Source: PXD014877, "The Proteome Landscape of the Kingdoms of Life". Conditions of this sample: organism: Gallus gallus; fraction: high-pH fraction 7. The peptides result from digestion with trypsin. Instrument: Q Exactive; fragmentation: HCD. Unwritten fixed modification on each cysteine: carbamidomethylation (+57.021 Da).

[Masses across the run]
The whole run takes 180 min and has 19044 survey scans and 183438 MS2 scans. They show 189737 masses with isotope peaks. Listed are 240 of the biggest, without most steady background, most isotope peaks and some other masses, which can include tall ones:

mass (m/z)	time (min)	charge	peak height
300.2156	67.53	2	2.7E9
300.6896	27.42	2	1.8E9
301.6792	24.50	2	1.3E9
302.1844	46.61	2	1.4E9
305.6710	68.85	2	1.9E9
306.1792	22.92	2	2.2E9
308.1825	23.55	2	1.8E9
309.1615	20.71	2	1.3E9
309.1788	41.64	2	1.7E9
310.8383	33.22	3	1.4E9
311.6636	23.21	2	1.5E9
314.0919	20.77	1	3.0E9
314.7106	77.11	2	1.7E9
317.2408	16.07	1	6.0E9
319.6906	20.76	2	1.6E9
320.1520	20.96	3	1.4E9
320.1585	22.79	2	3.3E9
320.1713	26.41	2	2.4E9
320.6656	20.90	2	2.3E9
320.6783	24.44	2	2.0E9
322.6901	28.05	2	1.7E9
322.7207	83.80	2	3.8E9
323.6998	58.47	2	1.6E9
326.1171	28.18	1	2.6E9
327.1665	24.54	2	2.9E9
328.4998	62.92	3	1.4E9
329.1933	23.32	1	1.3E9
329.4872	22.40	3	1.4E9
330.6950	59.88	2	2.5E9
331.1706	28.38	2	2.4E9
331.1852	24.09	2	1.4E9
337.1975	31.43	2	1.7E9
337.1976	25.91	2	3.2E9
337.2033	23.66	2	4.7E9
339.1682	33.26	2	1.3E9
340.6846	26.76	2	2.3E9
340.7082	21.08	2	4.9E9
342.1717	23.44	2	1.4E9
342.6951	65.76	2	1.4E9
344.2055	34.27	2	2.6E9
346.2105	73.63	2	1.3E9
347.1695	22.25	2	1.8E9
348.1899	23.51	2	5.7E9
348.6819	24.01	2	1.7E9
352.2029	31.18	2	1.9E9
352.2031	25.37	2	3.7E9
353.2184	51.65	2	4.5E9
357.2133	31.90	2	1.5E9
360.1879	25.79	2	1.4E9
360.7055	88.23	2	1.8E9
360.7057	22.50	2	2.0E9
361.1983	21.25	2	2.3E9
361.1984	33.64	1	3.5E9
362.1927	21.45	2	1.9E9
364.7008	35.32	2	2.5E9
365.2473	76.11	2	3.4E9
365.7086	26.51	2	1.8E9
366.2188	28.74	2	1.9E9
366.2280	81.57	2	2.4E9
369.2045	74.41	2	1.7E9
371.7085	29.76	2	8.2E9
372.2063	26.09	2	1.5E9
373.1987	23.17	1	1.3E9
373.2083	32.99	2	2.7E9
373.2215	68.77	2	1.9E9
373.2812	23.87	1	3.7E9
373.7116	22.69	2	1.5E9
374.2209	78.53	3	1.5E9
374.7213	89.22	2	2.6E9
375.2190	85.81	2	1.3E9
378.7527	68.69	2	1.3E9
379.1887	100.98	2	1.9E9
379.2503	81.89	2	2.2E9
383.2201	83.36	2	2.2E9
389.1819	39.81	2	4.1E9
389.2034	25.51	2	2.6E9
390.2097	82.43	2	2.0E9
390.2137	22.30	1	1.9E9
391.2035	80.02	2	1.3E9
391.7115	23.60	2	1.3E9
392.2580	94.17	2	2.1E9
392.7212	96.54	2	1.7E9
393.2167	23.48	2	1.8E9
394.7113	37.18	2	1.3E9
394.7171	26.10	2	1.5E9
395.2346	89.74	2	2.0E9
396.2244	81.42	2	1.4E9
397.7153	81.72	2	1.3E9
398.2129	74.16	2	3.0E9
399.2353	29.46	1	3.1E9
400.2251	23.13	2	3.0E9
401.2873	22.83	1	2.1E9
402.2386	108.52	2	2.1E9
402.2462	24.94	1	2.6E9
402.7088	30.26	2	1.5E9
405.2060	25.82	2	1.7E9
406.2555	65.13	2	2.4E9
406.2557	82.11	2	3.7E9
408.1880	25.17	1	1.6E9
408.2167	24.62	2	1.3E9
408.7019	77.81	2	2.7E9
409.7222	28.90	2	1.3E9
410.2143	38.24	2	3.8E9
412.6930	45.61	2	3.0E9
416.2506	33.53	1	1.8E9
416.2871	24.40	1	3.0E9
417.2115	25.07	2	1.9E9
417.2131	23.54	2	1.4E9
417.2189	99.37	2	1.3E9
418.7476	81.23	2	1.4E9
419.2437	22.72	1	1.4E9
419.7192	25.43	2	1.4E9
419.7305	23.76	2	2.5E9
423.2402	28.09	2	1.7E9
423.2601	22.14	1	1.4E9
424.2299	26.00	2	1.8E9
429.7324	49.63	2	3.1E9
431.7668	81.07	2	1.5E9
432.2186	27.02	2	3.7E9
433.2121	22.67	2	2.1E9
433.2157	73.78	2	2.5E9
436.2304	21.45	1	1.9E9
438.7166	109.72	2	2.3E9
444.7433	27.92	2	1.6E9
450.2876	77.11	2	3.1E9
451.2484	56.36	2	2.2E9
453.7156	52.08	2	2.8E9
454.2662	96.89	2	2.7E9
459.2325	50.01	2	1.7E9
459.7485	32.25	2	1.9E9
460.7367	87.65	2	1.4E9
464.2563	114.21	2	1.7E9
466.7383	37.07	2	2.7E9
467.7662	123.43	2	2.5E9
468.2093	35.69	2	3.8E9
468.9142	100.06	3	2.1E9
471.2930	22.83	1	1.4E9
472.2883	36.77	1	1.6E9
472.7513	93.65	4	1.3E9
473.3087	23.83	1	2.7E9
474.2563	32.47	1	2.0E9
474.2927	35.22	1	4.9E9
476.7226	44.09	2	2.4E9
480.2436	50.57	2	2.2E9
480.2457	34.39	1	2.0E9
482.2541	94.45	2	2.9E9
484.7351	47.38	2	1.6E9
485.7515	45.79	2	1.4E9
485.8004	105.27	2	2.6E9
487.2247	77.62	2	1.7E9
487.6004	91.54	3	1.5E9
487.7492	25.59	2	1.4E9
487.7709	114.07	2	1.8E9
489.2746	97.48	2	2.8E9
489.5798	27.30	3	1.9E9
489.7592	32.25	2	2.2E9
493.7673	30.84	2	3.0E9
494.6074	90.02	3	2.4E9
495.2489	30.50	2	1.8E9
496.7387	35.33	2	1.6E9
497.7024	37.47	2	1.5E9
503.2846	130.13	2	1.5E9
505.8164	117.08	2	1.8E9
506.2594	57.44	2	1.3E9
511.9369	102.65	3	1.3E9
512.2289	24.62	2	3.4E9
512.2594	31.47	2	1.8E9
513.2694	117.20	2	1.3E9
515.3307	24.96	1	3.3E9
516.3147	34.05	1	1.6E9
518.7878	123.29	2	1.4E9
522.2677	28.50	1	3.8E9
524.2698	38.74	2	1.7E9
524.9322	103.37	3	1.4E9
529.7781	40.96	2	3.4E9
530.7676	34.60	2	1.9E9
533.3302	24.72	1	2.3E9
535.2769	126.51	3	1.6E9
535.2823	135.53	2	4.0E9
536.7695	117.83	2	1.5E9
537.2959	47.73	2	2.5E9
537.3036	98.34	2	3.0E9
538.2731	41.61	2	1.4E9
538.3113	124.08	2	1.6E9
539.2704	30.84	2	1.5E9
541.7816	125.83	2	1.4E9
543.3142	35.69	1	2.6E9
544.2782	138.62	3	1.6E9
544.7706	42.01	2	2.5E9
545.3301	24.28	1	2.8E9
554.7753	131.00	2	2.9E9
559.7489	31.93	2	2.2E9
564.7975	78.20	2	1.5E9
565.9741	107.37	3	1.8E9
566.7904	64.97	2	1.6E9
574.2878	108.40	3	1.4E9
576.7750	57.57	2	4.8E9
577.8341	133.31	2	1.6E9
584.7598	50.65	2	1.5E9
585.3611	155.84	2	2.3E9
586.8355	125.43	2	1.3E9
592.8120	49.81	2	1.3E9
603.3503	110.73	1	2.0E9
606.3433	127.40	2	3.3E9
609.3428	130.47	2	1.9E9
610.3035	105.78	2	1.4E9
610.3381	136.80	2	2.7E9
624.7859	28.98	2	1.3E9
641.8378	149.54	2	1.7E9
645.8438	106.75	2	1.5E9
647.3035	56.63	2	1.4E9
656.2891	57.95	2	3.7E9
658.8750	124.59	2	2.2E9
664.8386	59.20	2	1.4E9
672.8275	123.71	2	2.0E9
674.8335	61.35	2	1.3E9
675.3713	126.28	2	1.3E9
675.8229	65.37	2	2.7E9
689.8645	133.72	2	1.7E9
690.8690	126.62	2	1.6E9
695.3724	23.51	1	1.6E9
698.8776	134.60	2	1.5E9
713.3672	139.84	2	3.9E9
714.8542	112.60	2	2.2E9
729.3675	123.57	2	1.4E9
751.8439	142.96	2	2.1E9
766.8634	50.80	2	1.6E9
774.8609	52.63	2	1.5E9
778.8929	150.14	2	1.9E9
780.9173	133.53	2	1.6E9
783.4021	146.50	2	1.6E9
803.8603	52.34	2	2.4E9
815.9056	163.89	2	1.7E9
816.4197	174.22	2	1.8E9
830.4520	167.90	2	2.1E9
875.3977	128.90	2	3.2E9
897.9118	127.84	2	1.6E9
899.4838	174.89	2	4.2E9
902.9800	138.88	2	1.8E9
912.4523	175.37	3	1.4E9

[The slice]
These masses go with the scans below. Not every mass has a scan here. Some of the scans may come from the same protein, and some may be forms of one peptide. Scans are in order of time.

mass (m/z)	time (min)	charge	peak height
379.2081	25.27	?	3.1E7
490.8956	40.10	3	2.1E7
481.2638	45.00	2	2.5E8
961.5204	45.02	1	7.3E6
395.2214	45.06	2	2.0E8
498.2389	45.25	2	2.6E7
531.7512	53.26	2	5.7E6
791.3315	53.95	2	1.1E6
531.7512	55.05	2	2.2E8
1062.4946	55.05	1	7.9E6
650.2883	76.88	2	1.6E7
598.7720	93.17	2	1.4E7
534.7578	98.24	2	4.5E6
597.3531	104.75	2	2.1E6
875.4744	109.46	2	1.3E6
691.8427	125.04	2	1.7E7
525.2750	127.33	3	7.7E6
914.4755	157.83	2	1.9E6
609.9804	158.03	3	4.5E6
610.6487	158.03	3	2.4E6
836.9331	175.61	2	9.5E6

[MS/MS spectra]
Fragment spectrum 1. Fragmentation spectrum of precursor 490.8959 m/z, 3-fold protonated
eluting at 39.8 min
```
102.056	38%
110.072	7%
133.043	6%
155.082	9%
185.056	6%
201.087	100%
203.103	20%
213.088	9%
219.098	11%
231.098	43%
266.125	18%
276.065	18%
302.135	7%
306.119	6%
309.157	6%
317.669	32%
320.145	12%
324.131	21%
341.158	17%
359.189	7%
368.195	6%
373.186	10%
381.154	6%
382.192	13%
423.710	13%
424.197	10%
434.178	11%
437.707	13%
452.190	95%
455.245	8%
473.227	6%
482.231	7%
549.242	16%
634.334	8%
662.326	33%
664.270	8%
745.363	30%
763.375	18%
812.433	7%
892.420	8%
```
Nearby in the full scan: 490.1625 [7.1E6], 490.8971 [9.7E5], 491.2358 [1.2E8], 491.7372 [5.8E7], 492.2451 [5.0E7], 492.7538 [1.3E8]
Ranking: unknown

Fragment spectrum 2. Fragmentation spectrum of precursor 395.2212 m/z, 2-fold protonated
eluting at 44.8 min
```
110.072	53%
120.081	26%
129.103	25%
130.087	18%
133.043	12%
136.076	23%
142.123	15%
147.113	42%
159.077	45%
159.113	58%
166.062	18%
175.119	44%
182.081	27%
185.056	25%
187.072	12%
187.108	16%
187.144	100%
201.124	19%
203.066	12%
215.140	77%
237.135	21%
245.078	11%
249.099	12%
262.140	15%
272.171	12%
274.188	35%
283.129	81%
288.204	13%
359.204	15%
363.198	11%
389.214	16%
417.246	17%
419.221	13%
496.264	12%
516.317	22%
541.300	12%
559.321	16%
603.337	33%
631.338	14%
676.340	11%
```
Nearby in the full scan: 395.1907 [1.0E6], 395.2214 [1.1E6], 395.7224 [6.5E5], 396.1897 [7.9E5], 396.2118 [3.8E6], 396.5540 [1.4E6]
Ranking: unassigned

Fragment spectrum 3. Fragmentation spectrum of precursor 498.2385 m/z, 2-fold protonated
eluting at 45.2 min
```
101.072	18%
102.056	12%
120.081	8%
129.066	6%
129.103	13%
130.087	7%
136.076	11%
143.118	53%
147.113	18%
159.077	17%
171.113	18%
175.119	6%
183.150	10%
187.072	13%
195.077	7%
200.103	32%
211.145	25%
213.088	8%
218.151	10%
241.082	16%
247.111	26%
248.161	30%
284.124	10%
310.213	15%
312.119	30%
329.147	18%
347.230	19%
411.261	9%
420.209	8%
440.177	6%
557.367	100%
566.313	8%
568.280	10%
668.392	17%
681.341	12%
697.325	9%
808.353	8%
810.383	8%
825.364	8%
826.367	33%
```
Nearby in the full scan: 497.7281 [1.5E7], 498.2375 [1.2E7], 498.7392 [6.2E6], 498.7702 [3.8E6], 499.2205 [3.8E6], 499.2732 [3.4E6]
Ranking:
1. AVEEFSDAK, 99%
From: GCF C-terminal domain-containing protein (A0A8V0XXZ9)
Labelled peaks:
102.06: imm(E)
120.08: imm(F)
129.10: y1-H2O+
130.09: y1-NH3+
143.12: a2+
147.11: y1+
171.11: b2+
218.15: y2+
420.21: y4+
825.36: y7+

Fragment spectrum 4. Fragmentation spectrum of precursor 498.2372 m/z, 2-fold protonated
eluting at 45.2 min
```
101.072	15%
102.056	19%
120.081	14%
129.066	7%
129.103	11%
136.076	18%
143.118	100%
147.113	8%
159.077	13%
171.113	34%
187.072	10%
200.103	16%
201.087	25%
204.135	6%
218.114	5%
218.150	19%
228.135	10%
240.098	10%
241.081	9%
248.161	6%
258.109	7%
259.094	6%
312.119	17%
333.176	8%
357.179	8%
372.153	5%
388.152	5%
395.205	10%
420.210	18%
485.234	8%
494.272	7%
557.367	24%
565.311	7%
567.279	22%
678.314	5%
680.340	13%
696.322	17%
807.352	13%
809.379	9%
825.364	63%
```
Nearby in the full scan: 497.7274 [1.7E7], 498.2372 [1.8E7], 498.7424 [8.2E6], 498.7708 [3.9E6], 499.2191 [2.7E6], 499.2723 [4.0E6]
The same precursor as scan 3 and at about the same time. The peaks in common include that scan's b2+, y1+, y2+, y4+ and y7+.
Ranking:
1. AVEEFSDAK, 99%
From: GCF C-terminal domain-containing protein (A0A8V0XXZ9)
Labelled peaks:
102.06: imm(E)
120.08: imm(F)
129.10: y1-H2O+
143.12: a2+
147.11: y1+
159.08: internal DA-CO
171.11: b2+
187.07: internal DA
218.15: y2+
241.08: internal EE-H2O
259.09: internal EE
333.18: y3+
420.21: y4+
567.28: y5+
678.31: y6-H2O+
696.32: y6+
807.35: y7-H2O+
825.36: y7+

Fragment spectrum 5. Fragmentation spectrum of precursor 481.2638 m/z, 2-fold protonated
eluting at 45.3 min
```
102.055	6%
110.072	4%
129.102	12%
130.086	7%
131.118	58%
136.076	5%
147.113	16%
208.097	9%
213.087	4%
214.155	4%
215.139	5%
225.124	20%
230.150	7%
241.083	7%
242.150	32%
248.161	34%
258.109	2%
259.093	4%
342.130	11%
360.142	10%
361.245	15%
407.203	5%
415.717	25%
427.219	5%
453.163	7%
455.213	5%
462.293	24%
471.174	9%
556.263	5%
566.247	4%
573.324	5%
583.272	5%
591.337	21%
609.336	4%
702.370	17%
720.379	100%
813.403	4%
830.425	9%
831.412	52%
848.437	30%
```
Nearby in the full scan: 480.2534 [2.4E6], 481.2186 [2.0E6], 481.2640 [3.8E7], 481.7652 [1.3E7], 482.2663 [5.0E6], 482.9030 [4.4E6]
Ranking:
1. LQEETLTK, 99%
From: KH domain-containing, RNA-binding, signal transduction-associated protein 3 (KHDRBS3, O75525, Homo sapiens)
Labelled peaks:
102.06: imm(E)
129.10: y1-H2O+
130.09: y1-NH3+
147.11: y1+
214.16: a2+
215.14: internal TL
225.12: b2-NH3+
230.15: y2-H2O+
241.08: internal EE-H2O
242.15: b2+
248.16: y2+
258.11: internal QE
259.09: internal EE
342.13: internal EET-H2O
360.14: internal EET
361.25: y3+
415.72: y7-H2O++
462.29: y4+
573.32: y5-H2O+
583.27: b5-H2O+
591.34: y5+
702.37: y6-H2O+
720.38: y6+
830.43: y7-H2O+
831.41: y7-NH3+
848.44: y7+

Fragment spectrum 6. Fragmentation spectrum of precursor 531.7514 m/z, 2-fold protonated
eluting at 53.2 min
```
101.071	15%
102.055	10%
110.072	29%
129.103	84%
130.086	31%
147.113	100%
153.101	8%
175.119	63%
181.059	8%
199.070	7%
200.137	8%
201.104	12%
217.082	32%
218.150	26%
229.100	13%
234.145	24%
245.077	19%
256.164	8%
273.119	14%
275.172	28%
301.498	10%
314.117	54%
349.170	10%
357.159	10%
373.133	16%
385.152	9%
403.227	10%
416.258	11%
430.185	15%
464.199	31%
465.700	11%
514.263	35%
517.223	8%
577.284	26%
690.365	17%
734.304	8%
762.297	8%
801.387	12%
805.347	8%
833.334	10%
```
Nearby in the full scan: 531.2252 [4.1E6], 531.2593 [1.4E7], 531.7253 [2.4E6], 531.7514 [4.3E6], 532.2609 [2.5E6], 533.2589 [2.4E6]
Ranking:
1. DEQLLDDSK, 99%
From: Elongin-B (ELOB, A0A8V0XCN3)
Labelled peaks:
101.07: imm(Q)
102.06: imm(E)
129.10: y1-H2O+
130.09: y1-NH3+
147.11: y1+
217.08: a2+
234.15: y2+
245.08: b2+
349.17: y3+
373.13: b3+
464.20: y4+
577.28: y5+
690.37: y6+

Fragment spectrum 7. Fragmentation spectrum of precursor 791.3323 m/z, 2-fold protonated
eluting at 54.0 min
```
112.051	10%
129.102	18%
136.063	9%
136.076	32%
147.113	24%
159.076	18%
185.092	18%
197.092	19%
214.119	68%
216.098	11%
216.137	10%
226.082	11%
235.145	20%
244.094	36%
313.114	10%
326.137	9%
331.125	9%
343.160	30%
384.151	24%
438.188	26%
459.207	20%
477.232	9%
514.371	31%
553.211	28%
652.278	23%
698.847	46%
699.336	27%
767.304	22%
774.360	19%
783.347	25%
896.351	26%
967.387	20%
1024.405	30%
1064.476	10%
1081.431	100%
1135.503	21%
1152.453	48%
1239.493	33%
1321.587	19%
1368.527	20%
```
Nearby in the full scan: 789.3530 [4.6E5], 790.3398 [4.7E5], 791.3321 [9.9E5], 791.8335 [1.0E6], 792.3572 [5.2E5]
Ranking:
1. VNESAGGAEDVDCMK, 99%
From: Zinc finger protein 831 (ZNF831, A0A8V0YV03)
Labelled peaks:
129.10: y1-H2O+
147.11: y1+
159.08: internal SA
197.09: b2-NH3+
214.12: b2+
216.10: internal SAG
226.08: internal NE-H2O
244.09: internal NE
313.11: internal NES-H2O
326.14: b3-NH3+
331.13: internal NES
343.16: b3+
438.19: y3+
553.21: y4+
652.28: y5+
767.30: y6+
896.35: y7+
967.39: y8+
1024.41: y9+
1081.43: y10+
1152.45: y11+
1239.49: y12+
1368.53: y13+

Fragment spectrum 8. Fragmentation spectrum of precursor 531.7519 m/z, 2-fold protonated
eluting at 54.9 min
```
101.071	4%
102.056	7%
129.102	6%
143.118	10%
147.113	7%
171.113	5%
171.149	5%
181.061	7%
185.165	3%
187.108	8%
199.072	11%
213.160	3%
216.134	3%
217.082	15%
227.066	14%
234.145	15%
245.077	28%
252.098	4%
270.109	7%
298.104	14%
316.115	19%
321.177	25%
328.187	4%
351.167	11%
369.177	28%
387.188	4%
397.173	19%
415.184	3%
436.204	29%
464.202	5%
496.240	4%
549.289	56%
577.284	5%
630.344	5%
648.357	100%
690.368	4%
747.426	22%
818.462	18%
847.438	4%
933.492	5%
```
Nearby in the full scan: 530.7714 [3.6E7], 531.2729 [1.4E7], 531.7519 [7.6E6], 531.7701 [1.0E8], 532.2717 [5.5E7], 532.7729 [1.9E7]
Same precursor as scan 6, but 2 min later. Recurring here: scan 6's b2+, y1+, y2+, y4+, y5+ and y6+.
Ranking:
1. DEQLLDDSK, 99%
From: Elongin-B (ELOB, A0A8V0XCN3)
Labelled peaks:
101.07: imm(Q)
102.06: imm(E)
129.10: y1-H2O+
147.11: y1+
216.13: y2-H2O+
217.08: a2+
227.07: b2-H2O+
234.15: y2+
245.08: b2+
464.20: y4+
577.28: y5+
690.37: y6+

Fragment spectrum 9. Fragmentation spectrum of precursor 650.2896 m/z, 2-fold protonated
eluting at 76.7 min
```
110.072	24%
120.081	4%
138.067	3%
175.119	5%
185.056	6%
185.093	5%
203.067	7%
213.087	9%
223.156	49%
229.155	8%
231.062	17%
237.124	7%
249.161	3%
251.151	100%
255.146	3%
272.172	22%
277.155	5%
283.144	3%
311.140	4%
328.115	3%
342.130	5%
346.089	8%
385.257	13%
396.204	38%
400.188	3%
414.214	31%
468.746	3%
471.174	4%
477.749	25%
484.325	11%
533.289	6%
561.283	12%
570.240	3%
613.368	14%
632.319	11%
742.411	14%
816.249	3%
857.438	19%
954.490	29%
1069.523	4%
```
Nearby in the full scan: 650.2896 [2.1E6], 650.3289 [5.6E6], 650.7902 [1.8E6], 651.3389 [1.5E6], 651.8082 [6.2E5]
Ranking:
1. DDDPDEEVLPR, 99%
From: GCF C-terminal domain-containing protein (A0A8V0XXZ9)
Labelled peaks:
175.12: y1+
203.07: a2+
231.06: b2+
255.15: y2-NH3+
272.17: y2+
328.12: internal DDP
342.13: internal PDE
346.09: b3+
385.26: y3+
468.75: y8-H2O++
471.17: internal PDEE
477.75: y8++
484.33: y4+
570.24: internal PDEEV
613.37: y5+
742.41: y6+
816.25: b7+
857.44: y7+
954.49: y8+
1069.52: y9+

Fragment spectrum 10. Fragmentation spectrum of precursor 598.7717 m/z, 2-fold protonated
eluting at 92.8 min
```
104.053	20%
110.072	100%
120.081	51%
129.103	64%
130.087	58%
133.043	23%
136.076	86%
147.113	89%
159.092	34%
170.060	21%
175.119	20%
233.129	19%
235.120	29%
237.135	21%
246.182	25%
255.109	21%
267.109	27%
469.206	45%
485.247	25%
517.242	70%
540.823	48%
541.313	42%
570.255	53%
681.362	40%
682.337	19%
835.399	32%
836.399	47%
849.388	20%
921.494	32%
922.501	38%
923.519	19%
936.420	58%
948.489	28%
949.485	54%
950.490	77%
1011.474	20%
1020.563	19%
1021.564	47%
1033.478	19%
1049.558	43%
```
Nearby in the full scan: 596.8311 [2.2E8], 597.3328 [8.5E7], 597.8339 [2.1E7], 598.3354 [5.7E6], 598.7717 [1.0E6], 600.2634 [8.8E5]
Ranking:
1. YPSNSEWWK, 99%
From: 2-hydroxyacyl-CoA lyase 1 (HACL1, A0A8V0XEK2)
Labelled peaks:
129.10: y1-H2O+
130.09: y1-NH3+
136.08: imm(Y)
147.11: y1+
159.09: imm(W)
233.13: a2+
517.24: y8++
849.39: y6+
936.42: y7+
1033.48: y8+

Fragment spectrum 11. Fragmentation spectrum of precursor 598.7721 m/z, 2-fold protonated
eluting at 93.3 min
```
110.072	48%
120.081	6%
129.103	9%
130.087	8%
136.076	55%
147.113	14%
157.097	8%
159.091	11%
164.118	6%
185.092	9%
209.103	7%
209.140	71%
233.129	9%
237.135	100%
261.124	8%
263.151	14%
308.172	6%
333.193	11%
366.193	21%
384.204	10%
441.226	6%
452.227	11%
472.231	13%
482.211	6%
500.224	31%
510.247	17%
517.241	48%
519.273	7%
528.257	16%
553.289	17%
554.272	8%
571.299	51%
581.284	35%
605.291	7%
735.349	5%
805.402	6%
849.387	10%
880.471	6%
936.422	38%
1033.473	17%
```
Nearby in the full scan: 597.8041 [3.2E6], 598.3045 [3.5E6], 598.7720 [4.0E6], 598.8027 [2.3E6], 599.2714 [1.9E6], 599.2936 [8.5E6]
Same precursor as scan 10. Recurring here: scan 10's y1+, y6+, y7+, y8+ and y8++.
Ranking:
1. YPSNSEWWK, 99%
From: 2-hydroxyacyl-CoA lyase 1 (HACL1, A0A8V0XEK2)
Labelled peaks:
129.10: y1-H2O+
130.09: y1-NH3+
136.08: imm(Y)
147.11: y1+
159.09: imm(W)
233.13: a2+
261.12: b2+
333.19: y2+
517.24: y8++
519.27: y3+
735.35: y5+
849.39: y6+
936.42: y7+
1033.47: y8+

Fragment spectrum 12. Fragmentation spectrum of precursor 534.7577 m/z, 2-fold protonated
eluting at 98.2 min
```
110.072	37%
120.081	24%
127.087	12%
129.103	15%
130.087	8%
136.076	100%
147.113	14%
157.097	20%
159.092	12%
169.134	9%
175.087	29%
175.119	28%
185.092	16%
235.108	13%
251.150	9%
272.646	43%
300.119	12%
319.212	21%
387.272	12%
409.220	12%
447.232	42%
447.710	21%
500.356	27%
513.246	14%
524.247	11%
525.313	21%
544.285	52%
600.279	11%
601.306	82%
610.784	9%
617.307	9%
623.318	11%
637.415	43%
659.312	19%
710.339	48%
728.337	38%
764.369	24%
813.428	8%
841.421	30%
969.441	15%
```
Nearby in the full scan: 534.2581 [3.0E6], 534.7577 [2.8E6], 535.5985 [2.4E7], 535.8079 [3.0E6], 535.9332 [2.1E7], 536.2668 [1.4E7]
Ranking:
1. RDSSTSM(+15.99)IR, 35%
2. VCSVM(+15.99)DTLK, 15%
The evidence is split between these peptides.
From: Discs, large (Drosophila) homolog-associated protein 5 (dlgap5, Q66HZ9, Danio rerio), if the peptide is right
Labelled peaks under the best match:
175.12: y1+
447.71: b8++
623.32: y5+
710.34: y6+
Further peaks fit a co-eluting peptide: DFIHSQLYGPGTNR (3+, m/z 535.60): y4+ 447.23, b4+ 513.25, y5+ 544.29, b5+ 600.28, y6+ 601.31, b6+ 728.34, y7+ 764.37, b7+ 841.42

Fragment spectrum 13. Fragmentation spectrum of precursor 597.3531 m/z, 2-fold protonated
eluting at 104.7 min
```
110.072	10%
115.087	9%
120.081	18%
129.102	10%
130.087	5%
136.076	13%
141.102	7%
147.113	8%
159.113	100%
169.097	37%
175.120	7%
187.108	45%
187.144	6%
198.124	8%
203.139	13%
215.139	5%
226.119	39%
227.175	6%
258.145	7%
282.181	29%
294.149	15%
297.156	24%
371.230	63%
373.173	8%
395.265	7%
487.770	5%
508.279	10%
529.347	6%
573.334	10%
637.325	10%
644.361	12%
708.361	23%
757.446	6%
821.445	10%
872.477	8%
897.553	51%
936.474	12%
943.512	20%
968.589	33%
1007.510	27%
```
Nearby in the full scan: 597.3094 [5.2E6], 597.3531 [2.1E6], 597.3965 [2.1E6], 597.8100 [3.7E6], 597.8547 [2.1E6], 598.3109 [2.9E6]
Ranking:
1. PQAPATVGLALR, 70%
From: Elongin-B (ELOB, A0A8V0XCN3), if the peptide is right
Labelled peaks:
175.12: y1+
198.12: a2+
226.12: b2+
258.15: internal TVG
297.16: b3+
371.23: internal TVGL
529.35: y5+
897.55: y9+
968.59: y10+

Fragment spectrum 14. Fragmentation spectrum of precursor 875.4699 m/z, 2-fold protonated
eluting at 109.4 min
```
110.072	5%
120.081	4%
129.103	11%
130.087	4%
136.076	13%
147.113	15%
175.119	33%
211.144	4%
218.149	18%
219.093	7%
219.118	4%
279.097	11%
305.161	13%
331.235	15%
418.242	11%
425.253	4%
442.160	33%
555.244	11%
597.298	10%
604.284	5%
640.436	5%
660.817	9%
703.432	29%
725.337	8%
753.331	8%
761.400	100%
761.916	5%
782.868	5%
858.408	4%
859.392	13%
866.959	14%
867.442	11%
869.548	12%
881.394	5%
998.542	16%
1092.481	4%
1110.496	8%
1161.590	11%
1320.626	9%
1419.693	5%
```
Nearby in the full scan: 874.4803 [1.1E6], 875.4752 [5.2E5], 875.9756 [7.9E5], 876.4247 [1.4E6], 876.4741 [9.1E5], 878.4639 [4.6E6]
Ranking:
1. IDICNHQGATPLVLAK, 99%
From: Ankyrin repeat domain-containing protein 46 (ANKRD46, Q86W74, Homo sapiens)
Labelled peaks:
110.07: imm(H)
129.10: y1-H2O+
130.09: y1-NH3+
147.11: y1+
211.14: internal PL
218.15: y2+
331.24: y3+
604.28: b11++
640.44: y6+
660.82: b12++
725.34: a6+
753.33: b6+
761.40: y14++
866.96: p-NH3++
869.55: y9+
881.39: b7+
1092.48: b10-H2O+
1110.50: b10+
1320.63: b12+
1419.69: b13+

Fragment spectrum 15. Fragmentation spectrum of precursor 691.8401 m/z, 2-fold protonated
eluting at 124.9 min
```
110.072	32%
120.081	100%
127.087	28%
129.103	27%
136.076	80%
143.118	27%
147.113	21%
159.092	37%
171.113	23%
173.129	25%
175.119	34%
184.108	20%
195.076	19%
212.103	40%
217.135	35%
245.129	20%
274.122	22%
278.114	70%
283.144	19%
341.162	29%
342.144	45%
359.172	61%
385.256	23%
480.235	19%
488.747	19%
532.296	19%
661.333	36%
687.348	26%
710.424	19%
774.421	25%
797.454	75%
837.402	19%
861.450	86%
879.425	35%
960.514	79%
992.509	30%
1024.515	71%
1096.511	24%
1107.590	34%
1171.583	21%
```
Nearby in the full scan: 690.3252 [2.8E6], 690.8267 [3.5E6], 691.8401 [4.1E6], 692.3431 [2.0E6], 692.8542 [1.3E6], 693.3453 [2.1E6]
Ranking:
1. NPFYSLEM(+15.99)PIR, 99%
From: Trafficking protein particle complex subunit 4 (TRAPPC4, F1NU38)
Labelled peaks:
120.08: imm(F)
136.08: imm(Y)
175.12: y1+
184.11: a2+
195.08: b2-NH3+
212.10: b2+
217.14: internal PF-CO
245.13: internal PF
341.16: b3-H2O+
342.14: b3-NH3+
359.17: b3+
385.26: y3+
532.30: y4+
661.33: y5+
710.42: y6-CH4SO+
774.42: y6+
797.45: y7-CH4SO+
861.45: y7+
960.51: y8-CH4SO+
1024.52: y8+
1107.59: y9-CH4SO+
1171.58: y9+

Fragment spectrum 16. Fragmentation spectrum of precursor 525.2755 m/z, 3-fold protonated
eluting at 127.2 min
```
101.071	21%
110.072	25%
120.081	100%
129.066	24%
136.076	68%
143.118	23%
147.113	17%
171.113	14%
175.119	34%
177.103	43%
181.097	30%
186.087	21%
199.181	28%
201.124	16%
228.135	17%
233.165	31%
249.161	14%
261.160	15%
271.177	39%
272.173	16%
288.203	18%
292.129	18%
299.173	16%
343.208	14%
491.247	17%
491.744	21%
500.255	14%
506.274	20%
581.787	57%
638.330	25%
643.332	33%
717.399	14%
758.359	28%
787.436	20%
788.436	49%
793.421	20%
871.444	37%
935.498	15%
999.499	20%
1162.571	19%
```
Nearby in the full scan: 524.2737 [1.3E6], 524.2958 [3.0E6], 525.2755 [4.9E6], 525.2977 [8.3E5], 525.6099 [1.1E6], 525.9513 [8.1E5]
Ranking:
1. AGGLIYQLDHYAPR, 99%
From: Trafficking protein particle complex subunit 4 (TRAPPC4, F1NU38)
Labelled peaks:
101.07: a2+
110.07: imm(H)
129.07: b2+
136.08: imm(Y)
143.12: internal GL-CO
171.11: internal GL
175.12: y1+
186.09: b3+
228.14: internal GGL
271.18: a4+
272.17: y2+
292.13: internal YQ
299.17: b4+
343.21: y3+
491.25: y8-H2O++
491.74: y8-NH3++
500.26: y8++
506.27: y4+
581.79: y9++
638.33: y10++
643.33: y5+
758.36: y6+
871.44: y7+
999.50: y8+
1162.57: y9+

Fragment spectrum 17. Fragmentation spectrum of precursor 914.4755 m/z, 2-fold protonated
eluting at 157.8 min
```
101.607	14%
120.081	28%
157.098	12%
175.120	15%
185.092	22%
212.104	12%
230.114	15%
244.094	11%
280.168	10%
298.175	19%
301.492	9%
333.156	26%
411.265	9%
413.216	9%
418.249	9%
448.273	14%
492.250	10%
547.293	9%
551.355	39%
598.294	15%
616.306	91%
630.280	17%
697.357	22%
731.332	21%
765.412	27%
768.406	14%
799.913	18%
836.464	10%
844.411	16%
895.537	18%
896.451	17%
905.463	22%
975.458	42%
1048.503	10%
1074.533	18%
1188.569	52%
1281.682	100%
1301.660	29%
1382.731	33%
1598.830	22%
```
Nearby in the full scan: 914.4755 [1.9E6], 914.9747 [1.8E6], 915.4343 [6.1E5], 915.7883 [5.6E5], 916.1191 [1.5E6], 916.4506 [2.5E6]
Ranking:
1. QTPSLINVMIDPQSER, 90%
From: 2-hydroxyacyl-CoA lyase 1 (HACL1, A0A8V0XEK2)
Labelled peaks:
157.10: internal PS-CO
175.12: y1+
185.09: internal PS
212.10: b2-H2O+
230.11: b2+
280.17: internal PSL-H2O
298.18: internal PSL
598.29: y5-H2O+
616.31: y5+
731.33: y6+
799.91: y14++
836.46: b8-NH3+
844.41: y7+
905.46: p-H2O++
975.46: y8+
1074.53: y9+
1188.57: y10+
1301.66: y11+
1598.83: y14+

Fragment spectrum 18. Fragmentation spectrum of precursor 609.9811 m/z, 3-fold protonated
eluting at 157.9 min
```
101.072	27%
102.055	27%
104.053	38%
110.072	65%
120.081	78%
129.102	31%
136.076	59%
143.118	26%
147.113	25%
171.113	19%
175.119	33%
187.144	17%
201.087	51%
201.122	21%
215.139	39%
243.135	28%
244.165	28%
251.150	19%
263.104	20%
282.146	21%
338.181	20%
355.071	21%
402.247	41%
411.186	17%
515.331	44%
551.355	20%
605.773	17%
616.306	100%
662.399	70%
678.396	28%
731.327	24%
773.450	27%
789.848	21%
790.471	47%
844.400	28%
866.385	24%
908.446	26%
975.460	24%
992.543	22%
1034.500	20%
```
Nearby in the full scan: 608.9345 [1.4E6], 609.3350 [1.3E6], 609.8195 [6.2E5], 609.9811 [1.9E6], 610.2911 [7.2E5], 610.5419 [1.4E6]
The same neutral mass as scan 17, in a different charge state and at about the same time. The peaks in common include scan 17's y1+, y5+, y6+ and y8+.
Ranking:
1. QTPSLINVMIDPQSER, 90%
From: 2-hydroxyacyl-CoA lyase 1 (HACL1, A0A8V0XEK2)
Labelled peaks:
101.07: a1+
102.06: imm(E)
104.05: imm(M)
175.12: y1+
616.31: y5+
731.33: y6+
975.46: y8+

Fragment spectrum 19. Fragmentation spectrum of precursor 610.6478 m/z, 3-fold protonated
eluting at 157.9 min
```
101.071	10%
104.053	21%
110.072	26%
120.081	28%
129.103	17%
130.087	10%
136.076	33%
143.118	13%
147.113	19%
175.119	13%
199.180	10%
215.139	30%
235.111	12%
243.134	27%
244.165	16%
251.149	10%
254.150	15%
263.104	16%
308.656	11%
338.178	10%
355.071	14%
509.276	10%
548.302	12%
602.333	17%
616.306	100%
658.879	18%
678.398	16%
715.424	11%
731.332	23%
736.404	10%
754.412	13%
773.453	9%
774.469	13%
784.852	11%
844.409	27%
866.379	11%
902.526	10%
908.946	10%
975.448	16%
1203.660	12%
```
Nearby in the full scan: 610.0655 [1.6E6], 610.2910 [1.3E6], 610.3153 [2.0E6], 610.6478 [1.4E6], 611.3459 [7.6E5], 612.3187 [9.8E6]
Ranking:
1. QTPSLINVMIDPQSER picked at isotope +2, 90%
From: 2-hydroxyacyl-CoA lyase 1 (HACL1, A0A8V0XEK2)
Labelled peaks:
101.07: a1+
104.05: imm(M)
175.12: y1+
308.66: y5++
509.28: b5-H2O+
616.31: y5+
731.33: y6+
736.40: b7-H2O+
754.41: b7+
844.41: y7+
975.45: y8+

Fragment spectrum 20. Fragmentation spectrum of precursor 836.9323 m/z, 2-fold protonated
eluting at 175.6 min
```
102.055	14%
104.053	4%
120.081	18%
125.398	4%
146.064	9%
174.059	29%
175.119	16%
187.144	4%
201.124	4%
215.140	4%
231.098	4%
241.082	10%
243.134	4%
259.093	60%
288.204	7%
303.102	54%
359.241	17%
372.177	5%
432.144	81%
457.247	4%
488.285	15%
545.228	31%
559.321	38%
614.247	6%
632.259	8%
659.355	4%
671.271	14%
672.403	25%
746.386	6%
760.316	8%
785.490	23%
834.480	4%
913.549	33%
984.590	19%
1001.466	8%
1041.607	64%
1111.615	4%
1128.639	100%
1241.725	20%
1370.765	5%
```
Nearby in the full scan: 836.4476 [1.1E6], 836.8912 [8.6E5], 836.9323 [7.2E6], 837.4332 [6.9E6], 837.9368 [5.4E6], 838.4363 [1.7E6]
Ranking:
1. (+42.01)-MEELSGAQLIAEALR, 99%
From: 2-hydroxyacyl-CoA lyase 1 (HACL1, A0A8V0XEK2)
Labelled peaks:
102.06: imm(E)
104.05: imm(M)
146.06: a1+
174.06: b1+
175.12: y1+
201.12: internal LS
215.14: internal EL-CO
231.10: internal EE-CO
241.08: internal EE-H2O
243.13: internal EL
259.09: internal EE
288.20: y2+
303.10: b2+
359.24: y3+
372.18: internal EEL
432.14: b3+
488.29: y4+
545.23: b4+
559.32: y5+
614.25: b5-H2O+
632.26: b5+
671.27: b6-H2O+
672.40: y6+
760.32: b7+
785.49: y7+
913.55: y8+
984.59: y9+
1001.47: b9+
1041.61: y10+
1111.62: y11-NH3+
1128.64: y11+
1241.73: y12+
1370.77: y13+

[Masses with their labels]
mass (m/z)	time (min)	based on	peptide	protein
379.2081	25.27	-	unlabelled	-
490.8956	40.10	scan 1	unlabelled	-
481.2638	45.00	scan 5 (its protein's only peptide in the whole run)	LQEETLTK	KHDRBS3 (rests on one peptide)
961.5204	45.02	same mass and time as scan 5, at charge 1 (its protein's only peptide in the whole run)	LQEETLTK	KHDRBS3 (rests on one peptide)
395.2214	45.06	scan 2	unlabelled	-
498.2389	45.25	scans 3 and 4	AVEEFSDAK	GCF C-terminal domain-containing protein (A0A8V0XXZ9)
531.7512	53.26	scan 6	DEQLLDDSK	ELOB
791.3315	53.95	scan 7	VNESAGGAEDVDCMK	ZNF831
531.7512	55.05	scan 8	DEQLLDDSK	ELOB
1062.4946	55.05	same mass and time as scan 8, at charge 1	DEQLLDDSK	ELOB
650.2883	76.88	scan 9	DDDPDEEVLPR	GCF C-terminal domain-containing protein (A0A8V0XXZ9)
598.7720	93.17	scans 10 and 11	YPSNSEWWK	HACL1
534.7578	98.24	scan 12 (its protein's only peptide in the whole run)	RDSSTSM(+15.99)IR (only a guess)	dlgap5, if the peptide is right (rests on one peptide)
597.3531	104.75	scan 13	PQAPATVGLALR (uncertain)	ELOB, if the peptide is right
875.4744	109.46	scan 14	IDICNHQGATPLVLAK	ANKRD46
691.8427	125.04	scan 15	NPFYSLEM(+15.99)PIR	TRAPPC4
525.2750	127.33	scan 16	AGGLIYQLDHYAPR	TRAPPC4
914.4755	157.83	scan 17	QTPSLINVMIDPQSER	HACL1
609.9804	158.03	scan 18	QTPSLINVMIDPQSER	HACL1
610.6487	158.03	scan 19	QTPSLINVMIDPQSER picked at isotope +2	HACL1
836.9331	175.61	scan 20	(+42.01)-MEELSGAQLIAEALR	HACL1

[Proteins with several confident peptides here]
- Scans 3, 4 and 9: 2 peptides of GCF C-terminal domain-containing protein (A0A8V0XXZ9). These scans cover residues 99-107 and 115-125 of its 142 residues.
- Scans 10, 11, 17, 18, 19 and 20: 3 peptides of 2-hydroxyacyl-CoA lyase 1 (HACL1, A0A8V0XEK2). These scans cover residues 1-15, 333-341 and 540-555 of its 569 residues.
- Scans 15 and 16: 2 peptides of Trafficking protein particle complex subunit 4 (TRAPPC4, F1NU38). These scans cover residues 86-99 and 258-268 of its 293 residues.